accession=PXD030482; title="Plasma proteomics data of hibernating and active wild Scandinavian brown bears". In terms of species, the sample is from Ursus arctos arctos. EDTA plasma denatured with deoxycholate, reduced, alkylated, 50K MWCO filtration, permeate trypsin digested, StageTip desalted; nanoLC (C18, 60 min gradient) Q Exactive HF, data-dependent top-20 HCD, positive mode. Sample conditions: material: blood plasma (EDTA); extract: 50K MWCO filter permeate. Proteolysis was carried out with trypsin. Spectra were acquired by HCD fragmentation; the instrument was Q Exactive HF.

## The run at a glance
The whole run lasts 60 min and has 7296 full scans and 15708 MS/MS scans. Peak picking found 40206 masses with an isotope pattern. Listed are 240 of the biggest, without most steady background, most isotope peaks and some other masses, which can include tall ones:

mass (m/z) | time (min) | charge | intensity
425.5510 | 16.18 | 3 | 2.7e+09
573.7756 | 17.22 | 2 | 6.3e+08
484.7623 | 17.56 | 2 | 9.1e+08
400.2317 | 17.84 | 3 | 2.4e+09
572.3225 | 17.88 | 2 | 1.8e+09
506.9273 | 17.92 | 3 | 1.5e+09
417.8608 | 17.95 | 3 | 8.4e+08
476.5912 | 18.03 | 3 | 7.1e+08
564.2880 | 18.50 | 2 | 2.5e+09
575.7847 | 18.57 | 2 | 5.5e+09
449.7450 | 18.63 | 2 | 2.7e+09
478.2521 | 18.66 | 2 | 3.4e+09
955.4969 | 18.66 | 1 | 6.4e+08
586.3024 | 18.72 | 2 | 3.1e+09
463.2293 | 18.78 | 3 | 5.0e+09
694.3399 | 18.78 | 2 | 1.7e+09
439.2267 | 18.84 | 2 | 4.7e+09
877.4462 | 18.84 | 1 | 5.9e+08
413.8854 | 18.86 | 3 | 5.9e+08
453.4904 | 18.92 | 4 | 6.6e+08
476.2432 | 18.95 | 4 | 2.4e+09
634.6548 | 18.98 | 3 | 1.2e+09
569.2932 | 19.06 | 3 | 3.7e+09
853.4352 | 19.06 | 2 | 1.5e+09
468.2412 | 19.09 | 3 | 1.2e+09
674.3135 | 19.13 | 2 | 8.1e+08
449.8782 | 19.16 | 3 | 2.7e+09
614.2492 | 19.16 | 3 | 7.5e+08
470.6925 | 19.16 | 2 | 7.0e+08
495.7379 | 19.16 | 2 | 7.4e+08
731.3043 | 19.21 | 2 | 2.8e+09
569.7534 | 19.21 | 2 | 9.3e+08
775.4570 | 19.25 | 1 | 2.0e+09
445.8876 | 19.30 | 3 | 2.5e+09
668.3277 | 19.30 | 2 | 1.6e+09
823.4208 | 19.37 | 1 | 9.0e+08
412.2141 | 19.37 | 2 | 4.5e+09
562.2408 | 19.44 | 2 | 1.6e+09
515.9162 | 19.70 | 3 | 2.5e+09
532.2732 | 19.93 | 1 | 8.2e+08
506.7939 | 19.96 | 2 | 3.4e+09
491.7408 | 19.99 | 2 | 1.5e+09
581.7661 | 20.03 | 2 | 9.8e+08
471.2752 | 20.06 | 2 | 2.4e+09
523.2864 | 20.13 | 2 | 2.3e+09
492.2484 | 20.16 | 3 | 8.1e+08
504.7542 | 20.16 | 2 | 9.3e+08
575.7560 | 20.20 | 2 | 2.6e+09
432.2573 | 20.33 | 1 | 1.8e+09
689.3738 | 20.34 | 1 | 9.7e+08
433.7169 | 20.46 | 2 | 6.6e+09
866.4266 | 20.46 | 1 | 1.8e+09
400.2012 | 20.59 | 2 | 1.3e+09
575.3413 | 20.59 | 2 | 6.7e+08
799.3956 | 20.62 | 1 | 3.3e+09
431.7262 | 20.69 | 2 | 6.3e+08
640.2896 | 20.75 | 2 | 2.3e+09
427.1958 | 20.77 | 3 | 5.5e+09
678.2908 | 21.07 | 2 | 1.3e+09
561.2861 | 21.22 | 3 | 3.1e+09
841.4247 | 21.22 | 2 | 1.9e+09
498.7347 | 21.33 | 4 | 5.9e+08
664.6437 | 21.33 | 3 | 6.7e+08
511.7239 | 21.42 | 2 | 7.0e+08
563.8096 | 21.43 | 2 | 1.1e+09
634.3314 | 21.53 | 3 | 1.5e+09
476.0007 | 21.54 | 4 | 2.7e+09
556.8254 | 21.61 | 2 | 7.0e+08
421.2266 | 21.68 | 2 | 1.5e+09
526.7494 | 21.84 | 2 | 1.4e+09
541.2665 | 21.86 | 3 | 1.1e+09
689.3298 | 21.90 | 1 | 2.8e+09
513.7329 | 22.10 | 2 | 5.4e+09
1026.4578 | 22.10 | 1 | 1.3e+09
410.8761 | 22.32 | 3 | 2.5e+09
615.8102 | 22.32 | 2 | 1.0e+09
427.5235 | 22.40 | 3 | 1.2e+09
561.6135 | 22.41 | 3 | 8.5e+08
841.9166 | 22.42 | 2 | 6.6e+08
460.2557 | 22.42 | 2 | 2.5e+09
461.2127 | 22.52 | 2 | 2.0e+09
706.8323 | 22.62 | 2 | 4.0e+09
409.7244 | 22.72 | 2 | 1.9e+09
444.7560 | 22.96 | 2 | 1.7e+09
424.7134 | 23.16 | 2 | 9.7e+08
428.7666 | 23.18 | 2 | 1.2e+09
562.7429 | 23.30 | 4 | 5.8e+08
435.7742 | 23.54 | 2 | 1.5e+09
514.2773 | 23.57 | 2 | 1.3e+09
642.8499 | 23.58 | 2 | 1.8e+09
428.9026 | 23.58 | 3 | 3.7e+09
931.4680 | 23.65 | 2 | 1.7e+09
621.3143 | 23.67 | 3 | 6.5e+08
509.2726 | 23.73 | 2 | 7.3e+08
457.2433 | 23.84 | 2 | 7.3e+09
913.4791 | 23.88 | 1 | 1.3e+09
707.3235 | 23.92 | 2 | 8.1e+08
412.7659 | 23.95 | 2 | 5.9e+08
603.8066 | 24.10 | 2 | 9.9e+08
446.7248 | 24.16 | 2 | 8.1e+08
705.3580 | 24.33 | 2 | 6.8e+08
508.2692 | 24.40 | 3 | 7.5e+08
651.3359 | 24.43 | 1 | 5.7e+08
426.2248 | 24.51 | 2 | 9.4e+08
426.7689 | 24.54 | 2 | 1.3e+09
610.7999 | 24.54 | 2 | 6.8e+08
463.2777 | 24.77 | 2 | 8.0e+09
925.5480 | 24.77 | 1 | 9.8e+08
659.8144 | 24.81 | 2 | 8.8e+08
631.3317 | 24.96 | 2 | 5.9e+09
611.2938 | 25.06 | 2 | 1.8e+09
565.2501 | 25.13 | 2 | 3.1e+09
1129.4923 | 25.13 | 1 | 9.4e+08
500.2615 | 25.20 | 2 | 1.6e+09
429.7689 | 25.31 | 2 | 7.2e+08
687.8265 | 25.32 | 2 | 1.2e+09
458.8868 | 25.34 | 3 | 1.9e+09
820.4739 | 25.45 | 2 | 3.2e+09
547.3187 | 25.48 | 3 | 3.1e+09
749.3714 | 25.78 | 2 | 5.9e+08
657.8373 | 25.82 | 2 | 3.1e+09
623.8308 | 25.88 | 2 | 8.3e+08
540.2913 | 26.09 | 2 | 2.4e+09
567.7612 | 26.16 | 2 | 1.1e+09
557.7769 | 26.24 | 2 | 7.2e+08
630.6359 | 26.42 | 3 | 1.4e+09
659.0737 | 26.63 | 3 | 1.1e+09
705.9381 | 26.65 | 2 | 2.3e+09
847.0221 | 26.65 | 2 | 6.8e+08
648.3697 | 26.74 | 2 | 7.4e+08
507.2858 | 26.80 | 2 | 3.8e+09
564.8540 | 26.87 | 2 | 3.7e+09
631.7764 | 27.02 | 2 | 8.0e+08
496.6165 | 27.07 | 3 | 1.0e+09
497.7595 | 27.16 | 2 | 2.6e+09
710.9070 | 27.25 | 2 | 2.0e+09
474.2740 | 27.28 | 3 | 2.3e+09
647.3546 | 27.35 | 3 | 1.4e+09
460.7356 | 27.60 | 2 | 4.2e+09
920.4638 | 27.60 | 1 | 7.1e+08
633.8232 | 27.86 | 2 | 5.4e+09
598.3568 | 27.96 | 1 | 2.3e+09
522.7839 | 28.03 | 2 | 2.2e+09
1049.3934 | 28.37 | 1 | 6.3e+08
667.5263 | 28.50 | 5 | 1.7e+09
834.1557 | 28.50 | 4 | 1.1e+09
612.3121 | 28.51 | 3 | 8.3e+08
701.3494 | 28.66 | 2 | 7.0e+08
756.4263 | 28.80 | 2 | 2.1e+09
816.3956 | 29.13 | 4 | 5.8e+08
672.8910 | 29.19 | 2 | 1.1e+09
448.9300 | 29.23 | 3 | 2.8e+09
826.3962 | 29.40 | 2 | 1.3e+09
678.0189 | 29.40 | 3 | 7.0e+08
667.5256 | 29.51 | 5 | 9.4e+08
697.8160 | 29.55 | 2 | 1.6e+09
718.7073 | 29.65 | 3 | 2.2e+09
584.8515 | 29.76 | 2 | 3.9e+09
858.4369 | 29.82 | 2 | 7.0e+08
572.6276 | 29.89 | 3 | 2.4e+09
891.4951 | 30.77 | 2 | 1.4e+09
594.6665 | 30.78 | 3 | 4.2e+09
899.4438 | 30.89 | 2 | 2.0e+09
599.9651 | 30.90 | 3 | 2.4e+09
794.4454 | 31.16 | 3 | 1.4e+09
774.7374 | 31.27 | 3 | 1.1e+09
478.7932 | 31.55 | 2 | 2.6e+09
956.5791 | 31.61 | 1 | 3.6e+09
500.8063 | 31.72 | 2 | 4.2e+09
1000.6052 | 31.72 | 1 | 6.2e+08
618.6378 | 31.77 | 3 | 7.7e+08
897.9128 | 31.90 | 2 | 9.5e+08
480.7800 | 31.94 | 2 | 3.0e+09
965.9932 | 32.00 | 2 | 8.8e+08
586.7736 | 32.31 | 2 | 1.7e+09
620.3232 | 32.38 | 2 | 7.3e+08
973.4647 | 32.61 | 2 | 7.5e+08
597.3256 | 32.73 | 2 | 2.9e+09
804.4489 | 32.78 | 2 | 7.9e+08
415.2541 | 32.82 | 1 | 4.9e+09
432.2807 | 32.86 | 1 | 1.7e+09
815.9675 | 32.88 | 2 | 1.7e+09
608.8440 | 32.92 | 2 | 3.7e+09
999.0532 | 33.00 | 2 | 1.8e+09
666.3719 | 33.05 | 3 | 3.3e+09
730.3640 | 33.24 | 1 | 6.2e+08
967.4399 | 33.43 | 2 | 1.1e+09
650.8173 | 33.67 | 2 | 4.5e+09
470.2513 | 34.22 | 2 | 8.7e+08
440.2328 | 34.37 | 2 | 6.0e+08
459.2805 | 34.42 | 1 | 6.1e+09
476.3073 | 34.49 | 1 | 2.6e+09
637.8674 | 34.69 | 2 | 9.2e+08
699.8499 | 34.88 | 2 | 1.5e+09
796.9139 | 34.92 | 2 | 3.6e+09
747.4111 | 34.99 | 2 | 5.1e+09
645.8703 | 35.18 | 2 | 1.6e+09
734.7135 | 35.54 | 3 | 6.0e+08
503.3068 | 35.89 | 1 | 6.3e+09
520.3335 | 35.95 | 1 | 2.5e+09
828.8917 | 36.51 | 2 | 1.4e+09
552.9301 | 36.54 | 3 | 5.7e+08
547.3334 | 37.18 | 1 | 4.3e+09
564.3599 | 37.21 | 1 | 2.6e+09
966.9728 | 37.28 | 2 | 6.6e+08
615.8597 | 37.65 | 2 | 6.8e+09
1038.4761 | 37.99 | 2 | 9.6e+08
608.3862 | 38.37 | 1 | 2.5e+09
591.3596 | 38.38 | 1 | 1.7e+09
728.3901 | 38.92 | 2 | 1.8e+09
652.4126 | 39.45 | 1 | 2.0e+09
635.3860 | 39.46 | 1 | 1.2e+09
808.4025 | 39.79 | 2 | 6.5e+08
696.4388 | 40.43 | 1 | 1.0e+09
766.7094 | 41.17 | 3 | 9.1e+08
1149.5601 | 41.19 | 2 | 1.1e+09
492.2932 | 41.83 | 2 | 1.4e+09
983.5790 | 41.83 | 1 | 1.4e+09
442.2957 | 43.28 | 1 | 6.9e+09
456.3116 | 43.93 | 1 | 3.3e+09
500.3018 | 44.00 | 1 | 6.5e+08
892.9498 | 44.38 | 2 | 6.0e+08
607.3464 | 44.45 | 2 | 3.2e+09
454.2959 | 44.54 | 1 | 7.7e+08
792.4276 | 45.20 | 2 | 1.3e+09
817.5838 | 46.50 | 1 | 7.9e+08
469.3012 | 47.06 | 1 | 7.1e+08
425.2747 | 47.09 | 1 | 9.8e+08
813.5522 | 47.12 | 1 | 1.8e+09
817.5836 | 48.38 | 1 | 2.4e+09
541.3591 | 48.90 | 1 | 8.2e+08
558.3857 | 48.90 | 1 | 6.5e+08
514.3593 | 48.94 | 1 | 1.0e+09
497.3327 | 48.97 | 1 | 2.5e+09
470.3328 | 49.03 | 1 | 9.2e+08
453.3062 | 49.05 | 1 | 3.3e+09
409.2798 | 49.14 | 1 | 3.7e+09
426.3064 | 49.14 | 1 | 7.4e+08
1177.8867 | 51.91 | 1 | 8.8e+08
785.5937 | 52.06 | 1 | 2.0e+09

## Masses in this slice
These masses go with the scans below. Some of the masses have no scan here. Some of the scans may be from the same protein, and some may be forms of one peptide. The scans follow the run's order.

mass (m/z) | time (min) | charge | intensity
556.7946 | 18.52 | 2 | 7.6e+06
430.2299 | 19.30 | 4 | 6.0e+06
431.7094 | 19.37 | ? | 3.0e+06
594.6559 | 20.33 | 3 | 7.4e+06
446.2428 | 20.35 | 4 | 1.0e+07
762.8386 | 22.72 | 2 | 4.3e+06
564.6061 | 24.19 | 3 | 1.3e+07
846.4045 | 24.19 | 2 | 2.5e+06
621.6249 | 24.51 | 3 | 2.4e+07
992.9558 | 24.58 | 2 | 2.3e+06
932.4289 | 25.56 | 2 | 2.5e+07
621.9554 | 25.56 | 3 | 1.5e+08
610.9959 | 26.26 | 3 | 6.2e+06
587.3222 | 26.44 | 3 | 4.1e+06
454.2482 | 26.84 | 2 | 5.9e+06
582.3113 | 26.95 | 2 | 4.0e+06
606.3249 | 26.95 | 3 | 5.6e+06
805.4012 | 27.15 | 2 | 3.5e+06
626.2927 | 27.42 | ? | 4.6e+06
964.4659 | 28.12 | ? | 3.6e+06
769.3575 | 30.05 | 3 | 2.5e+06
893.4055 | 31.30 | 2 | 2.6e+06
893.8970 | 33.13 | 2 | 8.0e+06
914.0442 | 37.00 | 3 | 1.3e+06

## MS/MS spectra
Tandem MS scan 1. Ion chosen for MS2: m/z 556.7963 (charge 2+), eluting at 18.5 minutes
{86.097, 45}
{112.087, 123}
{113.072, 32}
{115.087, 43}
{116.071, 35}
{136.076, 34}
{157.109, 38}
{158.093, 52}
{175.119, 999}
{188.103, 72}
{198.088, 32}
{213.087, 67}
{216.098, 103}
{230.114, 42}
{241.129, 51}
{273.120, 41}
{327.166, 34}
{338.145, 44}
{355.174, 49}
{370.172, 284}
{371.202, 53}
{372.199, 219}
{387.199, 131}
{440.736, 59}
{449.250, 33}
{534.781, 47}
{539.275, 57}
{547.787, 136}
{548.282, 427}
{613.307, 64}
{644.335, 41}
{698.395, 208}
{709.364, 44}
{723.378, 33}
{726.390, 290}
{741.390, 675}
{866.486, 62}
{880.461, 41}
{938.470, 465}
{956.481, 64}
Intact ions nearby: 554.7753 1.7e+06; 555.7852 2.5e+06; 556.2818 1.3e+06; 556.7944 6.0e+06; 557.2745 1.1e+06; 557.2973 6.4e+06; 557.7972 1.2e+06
Best match: NTRPSGIPDR
Estimated probability: 99%
Matched peaks:
  86.097 imm L/I
  112.087 imm R-NH3
  157.109 y1-H2O
  158.093 y1-NH3
  175.119 y1
  188.103 a2
  198.088 b2-H2O
  213.087 int(PD)
  216.098 b2
  273.120 y2-NH3
  355.174 b3-NH3
  370.172 y3-NH3
  371.202 y7^2+
  372.199 b3
  387.199 y3
  440.736 y8-NH3^2+
  449.250 y8^2+
  547.787 precursor-H2O^2+
  548.282 precursor-NH3^2+
  613.307 b6
  644.335 y6
  698.395 a7
  709.364 b7-NH3
  723.378 y7-H2O
  726.390 b7
  741.390 y7
  880.461 y8-NH3
  938.470 b9

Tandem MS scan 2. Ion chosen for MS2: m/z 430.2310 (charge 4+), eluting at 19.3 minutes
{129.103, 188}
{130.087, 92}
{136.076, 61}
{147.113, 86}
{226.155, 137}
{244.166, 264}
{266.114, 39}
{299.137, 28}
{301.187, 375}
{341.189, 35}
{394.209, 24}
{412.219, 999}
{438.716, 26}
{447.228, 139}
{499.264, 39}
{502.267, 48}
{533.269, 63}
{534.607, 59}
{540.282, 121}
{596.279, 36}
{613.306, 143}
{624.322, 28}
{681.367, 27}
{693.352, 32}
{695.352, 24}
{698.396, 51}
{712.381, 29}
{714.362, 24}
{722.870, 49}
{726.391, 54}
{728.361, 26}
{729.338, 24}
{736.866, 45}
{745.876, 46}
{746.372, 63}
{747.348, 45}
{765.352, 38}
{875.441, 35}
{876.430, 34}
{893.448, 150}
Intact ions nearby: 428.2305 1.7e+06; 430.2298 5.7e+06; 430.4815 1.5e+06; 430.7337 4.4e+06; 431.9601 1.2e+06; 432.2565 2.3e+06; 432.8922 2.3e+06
Best match: VNTRPSGIPDRFSGSK
Estimated probability: 99%
Matched peaks:
  129.103 y1-H2O
  130.087 y1-NH3
  147.113 y1
  341.189 y6^2+
  438.716 y8-NH3^2+
  447.228 y8^2+
  502.267 y14^3+
  540.282 y15^3+
  624.322 y12^2+
  681.367 y6
  695.352 b7-NH3
  712.381 b7
  875.441 y8-H2O
  876.430 y8-NH3
  893.448 y8

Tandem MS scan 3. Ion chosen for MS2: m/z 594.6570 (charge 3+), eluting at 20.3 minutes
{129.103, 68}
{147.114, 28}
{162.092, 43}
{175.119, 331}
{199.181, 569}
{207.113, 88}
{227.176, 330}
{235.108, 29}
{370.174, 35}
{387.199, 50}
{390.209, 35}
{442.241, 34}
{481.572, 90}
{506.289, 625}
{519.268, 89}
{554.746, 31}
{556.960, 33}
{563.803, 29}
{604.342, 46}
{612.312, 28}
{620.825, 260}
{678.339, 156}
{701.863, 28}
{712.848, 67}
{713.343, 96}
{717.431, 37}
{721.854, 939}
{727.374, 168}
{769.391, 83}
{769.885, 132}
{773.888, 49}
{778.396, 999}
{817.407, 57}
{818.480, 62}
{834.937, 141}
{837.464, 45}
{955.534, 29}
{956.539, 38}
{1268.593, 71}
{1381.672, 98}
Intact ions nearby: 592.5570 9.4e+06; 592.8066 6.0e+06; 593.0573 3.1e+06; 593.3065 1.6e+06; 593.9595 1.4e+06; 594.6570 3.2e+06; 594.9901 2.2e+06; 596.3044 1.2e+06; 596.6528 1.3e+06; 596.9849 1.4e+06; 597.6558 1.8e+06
Best match: LLISDNDKRPSGVPDR
Estimated probability: 75%
Also possible: another sequence or form (25%)
Matched peaks:
  175.119 y1
  199.181 a2
  227.176 b2
  370.174 y3-NH3
  387.199 y3
  442.241 y8^2+
  481.572 y13^3+
  506.289 y9^2+
  519.268 y14^3+
  556.960 y15^3+
  563.803 y10^2+
  612.312 y6-H2O
  620.825 y11^2+
  678.339 y12^2+
  712.848 y13-H2O^2+
  713.343 y13-NH3^2+
  721.854 y13^2+
  727.374 y7
  769.391 y14-H2O^2+
  769.885 y14-NH3^2+
  778.396 y14^2+
  834.937 y15^2+

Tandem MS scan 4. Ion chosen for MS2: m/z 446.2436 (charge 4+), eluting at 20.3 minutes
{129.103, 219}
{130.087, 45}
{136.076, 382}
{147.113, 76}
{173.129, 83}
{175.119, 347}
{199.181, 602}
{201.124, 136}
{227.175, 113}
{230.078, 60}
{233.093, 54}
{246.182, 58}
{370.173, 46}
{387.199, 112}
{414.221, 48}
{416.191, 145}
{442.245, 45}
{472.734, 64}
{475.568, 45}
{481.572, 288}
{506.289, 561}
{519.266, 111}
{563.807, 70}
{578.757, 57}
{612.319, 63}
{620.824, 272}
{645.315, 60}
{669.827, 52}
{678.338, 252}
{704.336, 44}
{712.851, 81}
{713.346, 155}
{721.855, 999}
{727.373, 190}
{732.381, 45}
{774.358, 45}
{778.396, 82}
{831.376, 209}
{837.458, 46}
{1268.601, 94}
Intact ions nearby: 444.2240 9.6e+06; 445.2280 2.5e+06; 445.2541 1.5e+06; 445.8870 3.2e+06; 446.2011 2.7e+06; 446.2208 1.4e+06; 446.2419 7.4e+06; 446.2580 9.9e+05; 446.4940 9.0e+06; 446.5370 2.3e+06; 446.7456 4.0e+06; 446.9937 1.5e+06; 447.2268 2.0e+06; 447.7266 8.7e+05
Best match: LLISDNDKRPSGVPDR
Estimated probability: 75%
Also possible: another sequence or form (25%)
Matched peaks:
  173.129 int(IS-CO)
  175.119 y1
  199.181 a2
  201.124 int(IS)
  227.175 b2
  230.078 int(DN)
  370.173 y3-NH3
  387.199 y3
  414.221 y11^3+
  442.245 y8^2+
  481.572 y13^3+
  506.289 y9^2+
  519.266 y14^3+
  563.807 y10^2+
  620.824 y11^2+
  669.827 y12-NH3^2+
  678.338 y12^2+
  712.851 y13-H2O^2+
  713.346 y13-NH3^2+
  721.855 y13^2+
  727.373 y7
  778.396 y14^2+

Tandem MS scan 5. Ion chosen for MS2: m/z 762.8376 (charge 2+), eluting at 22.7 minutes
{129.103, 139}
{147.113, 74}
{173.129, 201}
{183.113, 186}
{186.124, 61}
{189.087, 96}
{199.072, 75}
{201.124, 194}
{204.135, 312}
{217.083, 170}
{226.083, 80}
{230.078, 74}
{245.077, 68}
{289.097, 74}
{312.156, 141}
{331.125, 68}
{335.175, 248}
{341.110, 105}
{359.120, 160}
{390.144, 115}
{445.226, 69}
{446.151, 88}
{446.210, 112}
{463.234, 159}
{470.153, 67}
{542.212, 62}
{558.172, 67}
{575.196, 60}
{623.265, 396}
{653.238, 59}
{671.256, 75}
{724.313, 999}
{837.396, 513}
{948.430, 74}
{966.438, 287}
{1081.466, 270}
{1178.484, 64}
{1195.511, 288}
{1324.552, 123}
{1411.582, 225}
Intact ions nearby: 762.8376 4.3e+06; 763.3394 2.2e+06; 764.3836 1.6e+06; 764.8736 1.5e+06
Best match: ISENDEITC[Carbamidomethyl]QMGK
Estimated probability: 99%
Matched peaks:
  129.103 y1-H2O
  147.113 y1
  173.129 a2
  183.113 b2-H2O
  186.124 y2-H2O
  189.087 int(SE-CO)
  199.072 int(SE-H2O)
  201.124 b2
  204.135 y2
  217.083 int(SE)
  230.078 int(ND)
  245.077 int(DE)
  289.097 int(C[Carbamidomethyl]Q)
  312.156 b3-H2O
  331.125 int(SEN)
  335.175 y3
  341.110 int(END-H2O)
  359.120 int(END)
  390.144 int(TC[Carbamidomethyl]Q)
  445.226 y4-H2O
  446.151 int(SEND)
  446.210 y4-NH3
  463.234 y4
  542.212 b5-NH3
  623.265 y5
  671.256 b6-NH3
  724.313 y6
  837.396 y7
  948.430 y8-H2O
  966.438 y8
  1081.466 y9
  1178.484 y10-NH3
  1195.511 y10
  1324.552 y11
  1411.582 y12

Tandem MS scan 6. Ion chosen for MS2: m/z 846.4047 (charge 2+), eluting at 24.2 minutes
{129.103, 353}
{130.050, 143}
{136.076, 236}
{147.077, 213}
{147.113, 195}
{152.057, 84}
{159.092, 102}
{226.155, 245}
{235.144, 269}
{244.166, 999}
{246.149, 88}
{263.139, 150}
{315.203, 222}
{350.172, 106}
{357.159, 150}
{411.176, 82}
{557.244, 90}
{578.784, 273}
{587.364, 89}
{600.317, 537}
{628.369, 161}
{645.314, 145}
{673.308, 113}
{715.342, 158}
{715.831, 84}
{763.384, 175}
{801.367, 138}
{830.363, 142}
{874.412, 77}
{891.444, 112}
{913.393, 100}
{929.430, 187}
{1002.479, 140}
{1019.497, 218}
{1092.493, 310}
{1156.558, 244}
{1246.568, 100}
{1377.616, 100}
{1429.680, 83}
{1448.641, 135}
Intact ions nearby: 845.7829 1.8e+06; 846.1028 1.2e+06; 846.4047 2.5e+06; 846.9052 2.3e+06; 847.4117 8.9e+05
Best match: YVSWHQQYPGMAPK
Estimated probability: 99%
Matched peaks:
  129.103 y1-H2O
  136.076 imm Y
  147.113 y1
  159.092 imm W
  226.155 y2-H2O
  235.144 a2
  244.166 y2
  263.139 b2
  315.203 y3
  350.172 b3
  357.159 int(PGMA)
  411.176 int(SWH)
  557.244 int(HQQY)
  578.784 y10^2+
  600.317 y6
  645.314 a5
  673.308 b5
  715.342 y12^2+
  715.831 b12-H2O^2+
  763.384 y7
  801.367 b6
  874.412 y8-NH3
  891.444 y8
  929.430 b7
  1002.479 y9-NH3
  1019.497 y9
  1092.493 b8
  1156.558 y10
  1246.568 b10
  1377.616 b11
  1429.680 y12
  1448.641 b12

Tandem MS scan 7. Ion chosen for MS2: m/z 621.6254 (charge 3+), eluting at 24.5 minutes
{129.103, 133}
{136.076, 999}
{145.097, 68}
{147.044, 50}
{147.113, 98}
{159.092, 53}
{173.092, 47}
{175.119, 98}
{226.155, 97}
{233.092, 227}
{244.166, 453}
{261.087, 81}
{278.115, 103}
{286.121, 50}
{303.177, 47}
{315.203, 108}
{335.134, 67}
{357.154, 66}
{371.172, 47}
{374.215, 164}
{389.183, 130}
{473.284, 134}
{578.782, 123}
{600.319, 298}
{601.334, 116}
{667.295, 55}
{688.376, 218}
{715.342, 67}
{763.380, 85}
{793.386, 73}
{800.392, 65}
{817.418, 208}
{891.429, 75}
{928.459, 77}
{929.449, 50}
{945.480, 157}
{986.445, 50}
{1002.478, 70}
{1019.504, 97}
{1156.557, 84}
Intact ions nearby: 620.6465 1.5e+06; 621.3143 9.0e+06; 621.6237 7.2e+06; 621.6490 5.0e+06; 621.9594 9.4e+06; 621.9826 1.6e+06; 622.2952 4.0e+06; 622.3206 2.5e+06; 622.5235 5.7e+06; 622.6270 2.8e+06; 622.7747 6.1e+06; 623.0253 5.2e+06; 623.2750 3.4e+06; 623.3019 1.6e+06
Best match: YNGVSWHQQYPGMAPK
Estimated probability: 99%
Matched peaks:
  129.103 y1-H2O
  136.076 imm Y
  147.113 y1
  159.092 imm W
  226.155 y2-H2O
  244.166 y2
  261.087 b2-NH3
  278.115 b2
  286.121 int(PGM)
  315.203 y3
  335.134 b3
  389.183 int(QYP)
  578.782 y10^2+
  600.319 y6
  715.342 y12^2+
  763.380 y7
  793.386 y14^2+
  891.429 y8
  1002.478 y9-NH3
  1019.504 y9
  1156.557 y10
Apparently also in the isolation window: TAQDTLTSVQESQVAQR [z=3] - b2 173.092, y1 175.119, y2 303.177, y3 374.215, y4 473.284, y6 688.376, y7 817.418, y8 945.480

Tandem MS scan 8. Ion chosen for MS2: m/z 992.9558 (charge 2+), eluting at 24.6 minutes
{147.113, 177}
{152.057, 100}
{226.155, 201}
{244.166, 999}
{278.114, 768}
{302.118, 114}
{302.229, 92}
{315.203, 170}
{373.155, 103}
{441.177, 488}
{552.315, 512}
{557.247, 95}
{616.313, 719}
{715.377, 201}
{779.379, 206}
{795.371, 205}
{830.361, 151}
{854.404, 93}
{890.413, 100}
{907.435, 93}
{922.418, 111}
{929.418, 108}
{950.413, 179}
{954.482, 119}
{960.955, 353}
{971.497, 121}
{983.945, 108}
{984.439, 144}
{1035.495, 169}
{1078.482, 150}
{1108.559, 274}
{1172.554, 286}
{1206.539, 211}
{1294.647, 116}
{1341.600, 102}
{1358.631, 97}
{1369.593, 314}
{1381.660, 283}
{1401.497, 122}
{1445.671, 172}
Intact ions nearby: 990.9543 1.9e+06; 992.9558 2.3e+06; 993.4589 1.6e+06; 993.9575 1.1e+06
Against scan 6, this peptide measures about 293.10 Da heavier. The peaks in common include that scan's y1, y2 and y3.
Best match: YNYVSWHQQYPGM[Oxidation]APK
Estimated probability: 90%
Also possible: YNYVSWHQQYP[Oxidation]GMAPK (5%)
Localization is not certain.
Matched peaks, taking the likeliest candidate:
  147.113 y1
  226.155 y2-H2O
  244.166 y2
  278.114 b2
  302.118 int(PGM[Oxidation])
  315.203 y3
  373.155 int(PGM[Oxidation]A)
  441.177 b3
  552.315 y6-CH4SO
  557.247 int(HQQY)
  616.313 y6
  715.377 y7-CH4SO
  779.379 y7
  854.404 y14^2+
  890.413 y8-NH3
  907.435 y8
  922.418 a7
  950.413 b7
  960.955 precursor-CH4SO^2+
  971.497 y9-CH4SO
  983.945 precursor-H2O^2+
  984.439 precursor-NH3^2+
  1035.495 y9
  1078.482 b8
  1108.559 y10-CH4SO
  1172.554 y10
  1206.539 b9
  1341.600 y11-NH3
  1358.631 y11
  1369.593 b10
  1381.660 y12-CH4SO
  1445.671 y12

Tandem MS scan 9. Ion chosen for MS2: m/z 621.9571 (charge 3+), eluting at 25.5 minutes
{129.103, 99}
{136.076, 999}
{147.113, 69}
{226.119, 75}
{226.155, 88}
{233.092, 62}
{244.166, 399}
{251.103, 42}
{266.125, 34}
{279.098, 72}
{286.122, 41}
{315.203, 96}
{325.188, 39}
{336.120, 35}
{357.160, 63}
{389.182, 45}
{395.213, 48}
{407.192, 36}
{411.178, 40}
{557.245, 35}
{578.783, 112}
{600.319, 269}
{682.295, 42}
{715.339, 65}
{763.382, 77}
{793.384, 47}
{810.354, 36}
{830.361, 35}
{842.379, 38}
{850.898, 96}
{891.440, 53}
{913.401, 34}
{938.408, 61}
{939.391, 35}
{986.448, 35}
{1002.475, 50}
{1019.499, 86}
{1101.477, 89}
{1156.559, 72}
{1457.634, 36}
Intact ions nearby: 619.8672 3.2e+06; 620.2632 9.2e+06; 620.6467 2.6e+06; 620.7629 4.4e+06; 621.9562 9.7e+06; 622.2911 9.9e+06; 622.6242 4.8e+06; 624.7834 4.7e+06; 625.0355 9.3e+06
Relative to scan 7, this peptide measures about 1.00 Da heavier. Recurring here: scan 7's y6, y7, y8, y9, y10, y10^2+, y12^2+ and y14^2+. Moved by the same mass: that scan's b3 to 336.120.
Best match: YN[Deamidated]GVSWHQQYPGMAPK
Estimated probability: 99%
Matched peaks:
  129.103 y1-H2O
  136.076 imm Y
  147.113 y1
  226.155 y2-H2O
  244.166 y2
  251.103 a2
  266.125 int(HQ)
  279.098 b2
  286.122 int(PGM)
  315.203 y3
  336.120 b3
  357.160 int(PGMA)
  389.182 int(QYP)
  411.178 int(SWH)
  557.245 int(HQQY)
  578.783 y10^2+
  600.319 y6
  715.339 y12^2+
  763.382 y7
  793.384 y14^2+
  842.379 y15-NH3^2+
  850.898 y15^2+
  891.440 y8
  1002.475 y9-NH3
  1019.499 y9
  1101.477 b9
  1156.559 y10

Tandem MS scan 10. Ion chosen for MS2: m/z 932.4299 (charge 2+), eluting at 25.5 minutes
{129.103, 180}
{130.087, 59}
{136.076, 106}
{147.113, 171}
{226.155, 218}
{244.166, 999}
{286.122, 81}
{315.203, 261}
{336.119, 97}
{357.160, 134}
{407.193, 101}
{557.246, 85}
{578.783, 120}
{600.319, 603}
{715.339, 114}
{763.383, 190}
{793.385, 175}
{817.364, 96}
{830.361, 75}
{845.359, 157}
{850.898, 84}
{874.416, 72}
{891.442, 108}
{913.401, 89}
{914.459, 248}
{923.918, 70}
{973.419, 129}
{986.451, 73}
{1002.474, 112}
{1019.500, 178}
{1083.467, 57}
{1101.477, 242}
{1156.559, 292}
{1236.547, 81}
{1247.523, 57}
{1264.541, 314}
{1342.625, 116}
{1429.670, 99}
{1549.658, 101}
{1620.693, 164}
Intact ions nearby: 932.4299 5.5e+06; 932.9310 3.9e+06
The same neutral mass as scan 9, in a different charge state and at about the same time. Recurring here: that scan's y7, y8, y9, y10, y10^2+, y12^2+, y14^2+ and y15^2+.
Best match: YN[Deamidated]GVSWHQQYPGMAPK
Estimated probability: 99%
Matched peaks:
  129.103 y1-H2O
  130.087 y1-NH3
  136.076 imm Y
  147.113 y1
  226.155 y2-H2O
  244.166 y2
  286.122 int(PGM)
  315.203 y3
  336.119 b3
  357.160 int(PGMA)
  557.246 int(HQQY)
  578.783 y10^2+
  600.319 y6
  715.339 y12^2+
  763.383 y7
  793.385 y14^2+
  817.364 a7
  845.359 b7
  850.898 y15^2+
  874.416 y8-NH3
  891.442 y8
  923.918 precursor-NH3^2+
  973.419 b8
  1002.474 y9-NH3
  1019.500 y9
  1083.467 b9-H2O
  1101.477 b9
  1156.559 y10
  1236.547 a10
  1247.523 b10-NH3
  1264.541 b10
  1429.670 y12
  1549.658 b13
  1620.693 b14

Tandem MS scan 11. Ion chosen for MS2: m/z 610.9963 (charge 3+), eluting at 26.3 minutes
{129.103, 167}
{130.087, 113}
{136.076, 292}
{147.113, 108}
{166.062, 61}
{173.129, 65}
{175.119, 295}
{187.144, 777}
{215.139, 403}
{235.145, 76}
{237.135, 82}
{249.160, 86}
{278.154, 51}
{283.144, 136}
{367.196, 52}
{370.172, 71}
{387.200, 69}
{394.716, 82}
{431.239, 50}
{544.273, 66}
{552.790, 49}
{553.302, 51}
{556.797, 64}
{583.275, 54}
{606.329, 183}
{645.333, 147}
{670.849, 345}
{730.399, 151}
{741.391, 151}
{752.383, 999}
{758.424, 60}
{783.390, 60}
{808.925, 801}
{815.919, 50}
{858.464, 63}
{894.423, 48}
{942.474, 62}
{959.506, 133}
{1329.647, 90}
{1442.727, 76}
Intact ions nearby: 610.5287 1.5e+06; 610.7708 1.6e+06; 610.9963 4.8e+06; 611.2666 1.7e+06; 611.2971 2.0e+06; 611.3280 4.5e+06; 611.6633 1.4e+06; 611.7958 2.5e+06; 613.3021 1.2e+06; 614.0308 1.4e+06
Best match: not identified

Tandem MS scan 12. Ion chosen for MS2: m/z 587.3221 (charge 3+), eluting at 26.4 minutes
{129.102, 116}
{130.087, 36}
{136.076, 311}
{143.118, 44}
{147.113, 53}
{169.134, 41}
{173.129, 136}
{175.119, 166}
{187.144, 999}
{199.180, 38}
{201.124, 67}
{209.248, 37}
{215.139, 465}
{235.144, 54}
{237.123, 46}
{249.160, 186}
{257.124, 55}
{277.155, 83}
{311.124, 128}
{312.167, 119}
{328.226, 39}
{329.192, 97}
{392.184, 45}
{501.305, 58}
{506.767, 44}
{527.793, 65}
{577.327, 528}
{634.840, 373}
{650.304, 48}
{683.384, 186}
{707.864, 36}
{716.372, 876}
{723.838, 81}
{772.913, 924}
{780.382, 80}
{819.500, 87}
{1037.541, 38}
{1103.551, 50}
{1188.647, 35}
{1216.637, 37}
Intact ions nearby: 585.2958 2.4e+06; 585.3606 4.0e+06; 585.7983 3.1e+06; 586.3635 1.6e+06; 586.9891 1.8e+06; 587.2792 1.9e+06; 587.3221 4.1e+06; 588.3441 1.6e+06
Best match: TLIYDVNTRPSGIPGR via the M+1 peak
Estimated probability: 99%
Matched peaks:
  136.076 imm Y
  175.119 y1
  187.144 a2
  215.139 b2
  249.160 int(IY-CO)
  277.155 int(IY)
  312.167 y3-NH3
  328.226 b3
  329.192 y3
  392.184 int(IYD)
  527.793 y10^2+
  577.327 y11^2+
  634.840 y12^2+
  683.384 y7
  707.864 y13-NH3^2+
  716.372 y13^2+
  772.913 y14^2+

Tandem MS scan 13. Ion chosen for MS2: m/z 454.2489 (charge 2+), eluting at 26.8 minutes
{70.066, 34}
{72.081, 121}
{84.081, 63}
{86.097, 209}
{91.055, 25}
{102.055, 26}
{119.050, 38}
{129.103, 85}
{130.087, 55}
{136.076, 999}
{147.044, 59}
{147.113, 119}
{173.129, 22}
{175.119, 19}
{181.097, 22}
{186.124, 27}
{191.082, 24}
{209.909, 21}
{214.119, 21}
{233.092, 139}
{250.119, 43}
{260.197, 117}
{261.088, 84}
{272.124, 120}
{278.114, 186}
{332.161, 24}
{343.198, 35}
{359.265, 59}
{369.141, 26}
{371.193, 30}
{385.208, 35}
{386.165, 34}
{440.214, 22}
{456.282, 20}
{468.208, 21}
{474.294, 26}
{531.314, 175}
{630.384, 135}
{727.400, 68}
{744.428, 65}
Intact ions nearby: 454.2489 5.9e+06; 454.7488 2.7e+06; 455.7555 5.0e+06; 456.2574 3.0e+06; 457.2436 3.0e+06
Best match: YNVGDVLK
Estimated probability: 99%
Matched peaks:
  72.081 imm V
  84.081 imm K-NH3
  86.097 imm L/I
  129.103 y1-H2O
  130.087 y1-NH3
  136.076 imm Y
  147.113 y1
  186.124 int(NV-CO)
  214.119 int(NV)
  250.119 a2
  260.197 y2
  261.088 b2-NH3
  272.124 int(VGD)
  278.114 b2
  359.265 y3
  371.193 int(VGDV)
  385.208 int(GDVL)
  386.165 int(NVGD)
  456.282 y4-H2O
  474.294 y4
  531.314 y5
  630.384 y6
  727.400 y7-NH3
  744.428 y7

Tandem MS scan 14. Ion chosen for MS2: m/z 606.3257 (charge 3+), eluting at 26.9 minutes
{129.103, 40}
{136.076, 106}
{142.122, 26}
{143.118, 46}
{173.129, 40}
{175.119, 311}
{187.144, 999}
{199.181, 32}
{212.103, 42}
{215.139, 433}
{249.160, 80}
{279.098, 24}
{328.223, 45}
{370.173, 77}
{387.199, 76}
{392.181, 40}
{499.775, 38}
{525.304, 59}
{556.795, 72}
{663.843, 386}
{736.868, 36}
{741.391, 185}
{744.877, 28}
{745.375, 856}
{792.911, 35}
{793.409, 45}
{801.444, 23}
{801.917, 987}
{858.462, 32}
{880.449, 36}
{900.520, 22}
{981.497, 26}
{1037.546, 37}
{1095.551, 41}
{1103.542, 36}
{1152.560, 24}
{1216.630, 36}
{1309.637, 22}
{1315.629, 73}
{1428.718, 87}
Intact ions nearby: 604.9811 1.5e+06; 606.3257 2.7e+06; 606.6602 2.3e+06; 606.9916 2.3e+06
Relative to scan 1, the neutral mass is about 704.38 Da heavier. Recurring here: scan 1's y1, y3 and y7.
Best match: TLIYDVNTRPSGIPDR
Estimated probability: 99%
Matched peaks:
  136.076 imm Y
  175.119 y1
  187.144 a2
  215.139 b2
  279.098 int(YD)
  328.223 b3
  370.173 y3-NH3
  387.199 y3
  392.181 int(IYD)
  499.775 y9^2+
  556.795 y10^2+
  663.843 y12^2+
  736.868 y13-NH3^2+
  741.391 y7
  745.375 y13^2+
  792.911 y14-H2O^2+
  793.409 y14-NH3^2+
  801.917 y14^2+
  858.462 y15^2+
  1095.551 y10-NH3

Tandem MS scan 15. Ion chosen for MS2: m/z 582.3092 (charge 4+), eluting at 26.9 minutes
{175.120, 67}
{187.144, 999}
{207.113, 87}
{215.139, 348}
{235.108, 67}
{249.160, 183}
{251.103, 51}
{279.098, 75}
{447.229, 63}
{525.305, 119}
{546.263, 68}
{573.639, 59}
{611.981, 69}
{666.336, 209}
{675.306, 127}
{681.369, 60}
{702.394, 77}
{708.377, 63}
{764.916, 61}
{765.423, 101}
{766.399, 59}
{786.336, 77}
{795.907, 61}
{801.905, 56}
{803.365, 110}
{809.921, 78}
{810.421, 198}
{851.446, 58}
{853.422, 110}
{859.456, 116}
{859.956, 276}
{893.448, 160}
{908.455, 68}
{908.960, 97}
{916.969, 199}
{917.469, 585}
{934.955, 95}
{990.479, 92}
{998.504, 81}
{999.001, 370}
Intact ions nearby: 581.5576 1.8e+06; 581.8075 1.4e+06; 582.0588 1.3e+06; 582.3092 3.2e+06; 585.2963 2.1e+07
Best match: TLIYDVNTRPSGIPDRFSGSK via the M+3 peak
Estimated probability: 90%
Matched peaks:
  187.144 a2
  215.139 b2
  447.229 y8^2+
  681.369 y6
  809.921 y15^2+
  810.421 y15^2+ isotope
  859.456 y16^2+
  859.956 y16^2+ isotope
  893.448 y8
  908.455 y17-NH3^2+
  908.960 y17-NH3^2+ isotope
  916.969 y17^2+
  917.469 y17^2+ isotope
  998.504 y18^2+
  999.001 y18^2+ isotope

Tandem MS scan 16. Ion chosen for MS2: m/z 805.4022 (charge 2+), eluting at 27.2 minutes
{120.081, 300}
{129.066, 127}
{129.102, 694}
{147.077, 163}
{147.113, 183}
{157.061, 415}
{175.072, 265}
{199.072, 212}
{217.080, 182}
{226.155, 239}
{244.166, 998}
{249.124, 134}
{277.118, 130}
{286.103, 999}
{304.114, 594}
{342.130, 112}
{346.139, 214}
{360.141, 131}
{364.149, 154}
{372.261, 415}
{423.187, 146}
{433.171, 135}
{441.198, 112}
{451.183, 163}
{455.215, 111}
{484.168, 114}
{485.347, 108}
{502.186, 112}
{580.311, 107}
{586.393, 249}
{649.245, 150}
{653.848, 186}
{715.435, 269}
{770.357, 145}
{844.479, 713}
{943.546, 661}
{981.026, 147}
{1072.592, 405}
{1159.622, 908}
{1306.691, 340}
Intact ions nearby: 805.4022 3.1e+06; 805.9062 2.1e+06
Best match: SSEFSEVEETLKPK
Estimated probability: 99%
Matched peaks:
  120.081 imm F
  129.102 y1-H2O
  147.077 a2
  147.113 y1
  157.061 b2-H2O
  175.072 b2
  199.072 int(SE-H2O)
  217.080 int(SE)
  226.155 y2-H2O
  244.166 y2
  249.124 int(EF-CO)
  277.118 int(EF)
  286.103 b3-H2O
  304.114 b3
  342.130 int(EET-H2O)
  346.139 int(SEF-H2O)
  360.141 int(EET)
  364.149 int(SEF)
  372.261 y3
  423.187 a4
  433.171 b4-H2O
  451.183 b4
  485.347 y4
  580.311 y10^2+
  586.393 y5
  649.245 b6-H2O
  653.848 y11^2+
  715.435 y6
  844.479 y7
  943.546 y8
  1072.592 y9
  1159.622 y10
  1306.691 y11

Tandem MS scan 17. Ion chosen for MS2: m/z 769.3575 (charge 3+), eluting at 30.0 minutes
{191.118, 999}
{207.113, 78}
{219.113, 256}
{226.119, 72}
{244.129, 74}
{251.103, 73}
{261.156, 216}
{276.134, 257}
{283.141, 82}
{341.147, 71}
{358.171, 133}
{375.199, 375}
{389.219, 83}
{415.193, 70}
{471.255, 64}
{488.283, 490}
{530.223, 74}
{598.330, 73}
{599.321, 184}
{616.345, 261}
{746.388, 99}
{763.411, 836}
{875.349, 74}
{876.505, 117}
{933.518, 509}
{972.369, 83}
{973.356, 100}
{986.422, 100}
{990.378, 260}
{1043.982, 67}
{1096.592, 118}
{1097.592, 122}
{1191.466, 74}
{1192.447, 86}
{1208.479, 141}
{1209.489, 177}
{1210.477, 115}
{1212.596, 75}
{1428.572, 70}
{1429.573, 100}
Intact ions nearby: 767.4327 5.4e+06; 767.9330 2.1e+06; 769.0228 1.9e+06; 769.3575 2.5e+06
Best match: AFNGKNDN[Deamidated]GSSDYGIFQLNNK via the M+2 peak
Estimated probability: 45%
Also possible: AFN[Deamidated]GKNDNGSSDYGIFQLNNK via the M+2 peak (40%); AFNGKN[Deamidated]DNGSSDYGIFQLNNK via the M+2 peak (5%)
Matched peaks, taking the likeliest candidate:
  191.118 a2
  219.113 b2
  244.129 y2-NH3
  261.156 y2
  276.134 int(FQ)
  358.171 y3-NH3
  375.199 y3
  389.219 int(IFQ)
  415.193 int(GKND)
  471.255 y4-NH3
  488.283 y4
  599.321 y5-NH3
  616.345 y5
  746.388 y6-NH3
  763.411 y6
  933.518 y8
  1096.592 y9
  1097.592 y9 isotope
  1191.466 b12-NH3
  1208.479 b12
  1209.489 b12 isotope
  1428.572 b14
  1429.573 b14 isotope

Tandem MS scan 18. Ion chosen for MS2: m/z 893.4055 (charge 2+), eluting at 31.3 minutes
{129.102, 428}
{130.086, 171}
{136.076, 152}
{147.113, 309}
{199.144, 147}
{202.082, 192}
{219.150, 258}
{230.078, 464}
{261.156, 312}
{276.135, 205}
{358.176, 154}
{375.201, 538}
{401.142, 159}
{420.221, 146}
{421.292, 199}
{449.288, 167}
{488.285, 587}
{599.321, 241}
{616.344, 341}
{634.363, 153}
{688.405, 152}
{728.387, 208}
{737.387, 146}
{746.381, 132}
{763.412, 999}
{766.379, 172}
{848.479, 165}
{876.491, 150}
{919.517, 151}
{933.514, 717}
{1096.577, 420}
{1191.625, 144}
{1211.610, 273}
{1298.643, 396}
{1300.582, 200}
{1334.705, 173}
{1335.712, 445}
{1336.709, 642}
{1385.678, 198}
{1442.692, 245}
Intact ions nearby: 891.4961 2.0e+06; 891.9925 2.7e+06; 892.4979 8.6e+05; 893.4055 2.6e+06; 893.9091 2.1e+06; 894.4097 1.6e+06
Best match: NDNGSSDYGIFQLNNK
Estimated probability: 99%
Matched peaks:
  129.102 y1-H2O
  130.086 y1-NH3
  136.076 imm Y
  147.113 y1
  202.082 a2
  230.078 b2
  261.156 y2
  276.135 int(FQ)
  358.176 y3-NH3
  375.201 y3
  401.142 b4
  488.285 y4
  599.321 y5-NH3
  616.344 y5
  746.381 y6-NH3
  763.412 y6
  876.491 y7
  933.514 y8
  1096.577 y9
  1211.610 y10
  1298.643 y11
  1385.678 y12
  1442.692 y13

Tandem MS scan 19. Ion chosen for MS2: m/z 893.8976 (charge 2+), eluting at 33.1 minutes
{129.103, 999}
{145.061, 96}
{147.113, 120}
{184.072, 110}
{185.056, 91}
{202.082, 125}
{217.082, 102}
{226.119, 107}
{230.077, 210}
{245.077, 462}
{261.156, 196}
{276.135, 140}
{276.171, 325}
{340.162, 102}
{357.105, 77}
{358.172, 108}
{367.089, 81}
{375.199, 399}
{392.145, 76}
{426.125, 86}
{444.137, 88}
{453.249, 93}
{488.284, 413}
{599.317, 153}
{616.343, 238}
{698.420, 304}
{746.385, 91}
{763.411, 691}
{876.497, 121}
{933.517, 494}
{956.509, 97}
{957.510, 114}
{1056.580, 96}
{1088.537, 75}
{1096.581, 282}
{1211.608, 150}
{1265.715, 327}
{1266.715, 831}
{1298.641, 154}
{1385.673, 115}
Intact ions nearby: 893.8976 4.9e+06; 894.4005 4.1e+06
Against scan 18, this peptide measures about 0.98 Da heavier. Recurring here: that scan's y5, y6, y7, y8, y9, y10, y11 and y12.
Best match: NDN[Deamidated]GSSDYGIFQLNNK
Estimated probability: 95%
Matched peaks:
  129.103 y1-H2O
  145.061 int(GS)
  147.113 y1
  202.082 a2
  230.077 b2
  261.156 y2
  276.135 int(FQ)
  358.172 y3-NH3
  375.199 y3
  488.284 y4
  599.317 y5-NH3
  616.343 y5
  746.385 y6-NH3
  763.411 y6
  876.497 y7
  933.517 y8
  1096.581 y9
  1211.608 y10
  1298.641 y11
  1385.673 y12

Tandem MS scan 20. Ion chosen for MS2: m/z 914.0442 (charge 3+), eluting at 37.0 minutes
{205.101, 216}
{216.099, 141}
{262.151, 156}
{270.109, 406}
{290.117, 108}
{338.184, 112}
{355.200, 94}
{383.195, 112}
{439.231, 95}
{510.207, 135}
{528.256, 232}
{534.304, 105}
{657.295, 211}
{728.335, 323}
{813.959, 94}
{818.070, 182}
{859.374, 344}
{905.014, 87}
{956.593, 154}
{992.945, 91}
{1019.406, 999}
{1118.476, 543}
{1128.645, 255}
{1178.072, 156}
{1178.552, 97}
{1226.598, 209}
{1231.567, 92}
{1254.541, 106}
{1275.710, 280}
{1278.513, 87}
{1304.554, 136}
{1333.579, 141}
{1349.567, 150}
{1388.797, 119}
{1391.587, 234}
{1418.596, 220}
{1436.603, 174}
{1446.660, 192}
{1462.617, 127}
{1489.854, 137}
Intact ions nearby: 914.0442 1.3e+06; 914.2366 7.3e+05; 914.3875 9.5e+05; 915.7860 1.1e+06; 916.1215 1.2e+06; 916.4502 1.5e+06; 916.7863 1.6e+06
Best match: TMGMDGYHGQSLASWVC[Carbamidomethyl]MAEHESR
Estimated probability: 90%
Matched peaks:
  205.101 a2
  216.099 int(QS)
  262.151 y2
  290.117 b3
  510.207 y8^2+
  528.256 y4
  657.295 y5
  728.335 y6
  859.374 y7
  992.945 y17^2+
  1019.406 y8
  1118.476 y9
  1254.541 y22^2+
  1278.513 b12
  1304.554 y10
  1349.567 b13
  1391.587 y11
  1418.596 b14-H2O
  1436.603 b14
  1462.617 y12

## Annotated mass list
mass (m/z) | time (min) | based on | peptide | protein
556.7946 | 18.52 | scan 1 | NTRPSGIPDR | Ig-like domain-containing protein (A0A452U3X5)
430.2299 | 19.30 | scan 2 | VNTRPSGIPDRFSGSK | Ig-like domain-containing protein (A0A452U3X5)
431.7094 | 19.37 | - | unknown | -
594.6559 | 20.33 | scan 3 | LLISDNDKRPSGVPDR (uncertain) | -
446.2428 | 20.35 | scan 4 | LLISDNDKRPSGVPDR (uncertain) | -
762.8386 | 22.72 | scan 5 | ISENDEITC[Carbamidomethyl]QMGK | CFH
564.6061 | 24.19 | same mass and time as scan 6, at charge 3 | YVSWHQQYPGMAPK | Ig-like domain-containing protein (A0A452U3X5)
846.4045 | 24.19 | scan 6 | YVSWHQQYPGMAPK | Ig-like domain-containing protein (A0A452U3X5)
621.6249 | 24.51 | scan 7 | YNGVSWHQQYPGMAPK | a variant or close relative of Ig-like domain-containing protein (A0A452U3X5)
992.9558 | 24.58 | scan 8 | YNYVSWHQQYPGM[Oxidation]APK (site uncertain) | Ig-like domain-containing protein (A0A452U3X5)
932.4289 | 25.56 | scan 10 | YN[Deamidated]GVSWHQQYPGMAPK | a variant or close relative of Ig-like domain-containing protein (A0A452U3X5)
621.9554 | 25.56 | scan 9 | YN[Deamidated]GVSWHQQYPGMAPK | a variant or close relative of Ig-like domain-containing protein (A0A452U3X5)
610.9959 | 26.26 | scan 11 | unknown | -
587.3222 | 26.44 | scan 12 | TLIYDVNTRPSGIPGR via the M+1 peak | a variant or close relative of Ig-like domain-containing protein (A0A452U3X5)
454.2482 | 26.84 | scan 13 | YNVGDVLK | CFH
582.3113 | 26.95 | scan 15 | TLIYDVNTRPSGIPDRFSGSK via the M+3 peak | Ig-like domain-containing protein (A0A452U3X5)
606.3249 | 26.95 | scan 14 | TLIYDVNTRPSGIPDR | Ig-like domain-containing protein (A0A452U3X5)
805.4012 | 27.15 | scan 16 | SSEFSEVEETLKPK | CFH
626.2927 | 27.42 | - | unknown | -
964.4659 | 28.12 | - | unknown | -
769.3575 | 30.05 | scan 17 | AFNGKNDN[Deamidated]GSSDYGIFQLNNK via the M+2 peak (uncertain) | Glycosyl hydrolases family 22 (GH22) domain-containing protein (A0A452SSC5)
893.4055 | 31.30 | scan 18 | NDNGSSDYGIFQLNNK | Glycosyl hydrolases family 22 (GH22) domain-containing protein (A0A452SSC5)
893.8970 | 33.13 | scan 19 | NDN[Deamidated]GSSDYGIFQLNNK | Glycosyl hydrolases family 22 (GH22) domain-containing protein (A0A452SSC5)
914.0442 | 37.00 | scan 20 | TMGMDGYHGQSLASWVC[Carbamidomethyl]MAEHESR | Glycosyl hydrolases family 22 (GH22) domain-containing protein (A0A452SSC5)

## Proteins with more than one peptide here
- Scans 1, 2, 6, 7, 8, 9, 10, 12, 14 and 15: 8 peptides of Ig-like domain-containing protein (A0A452U3X5, Ursus maritimus) or of its close relatives.
- Scans 5, 13 and 16: 3 peptides of Complement factor H (CFH, A0A452TEG7, Ursus maritimus). These scans cover residues 573-580, 869-882 and 900-912 of its 1138 residues.
- Scans 17, 18, 19 and 20: 3 peptides of Glycosyl hydrolases family 22 (GH22) domain-containing protein (LOC123794798, A0A452SSC5, Ursus americanus). These scans cover residues 33-56 and 61-81 of its 148 residues.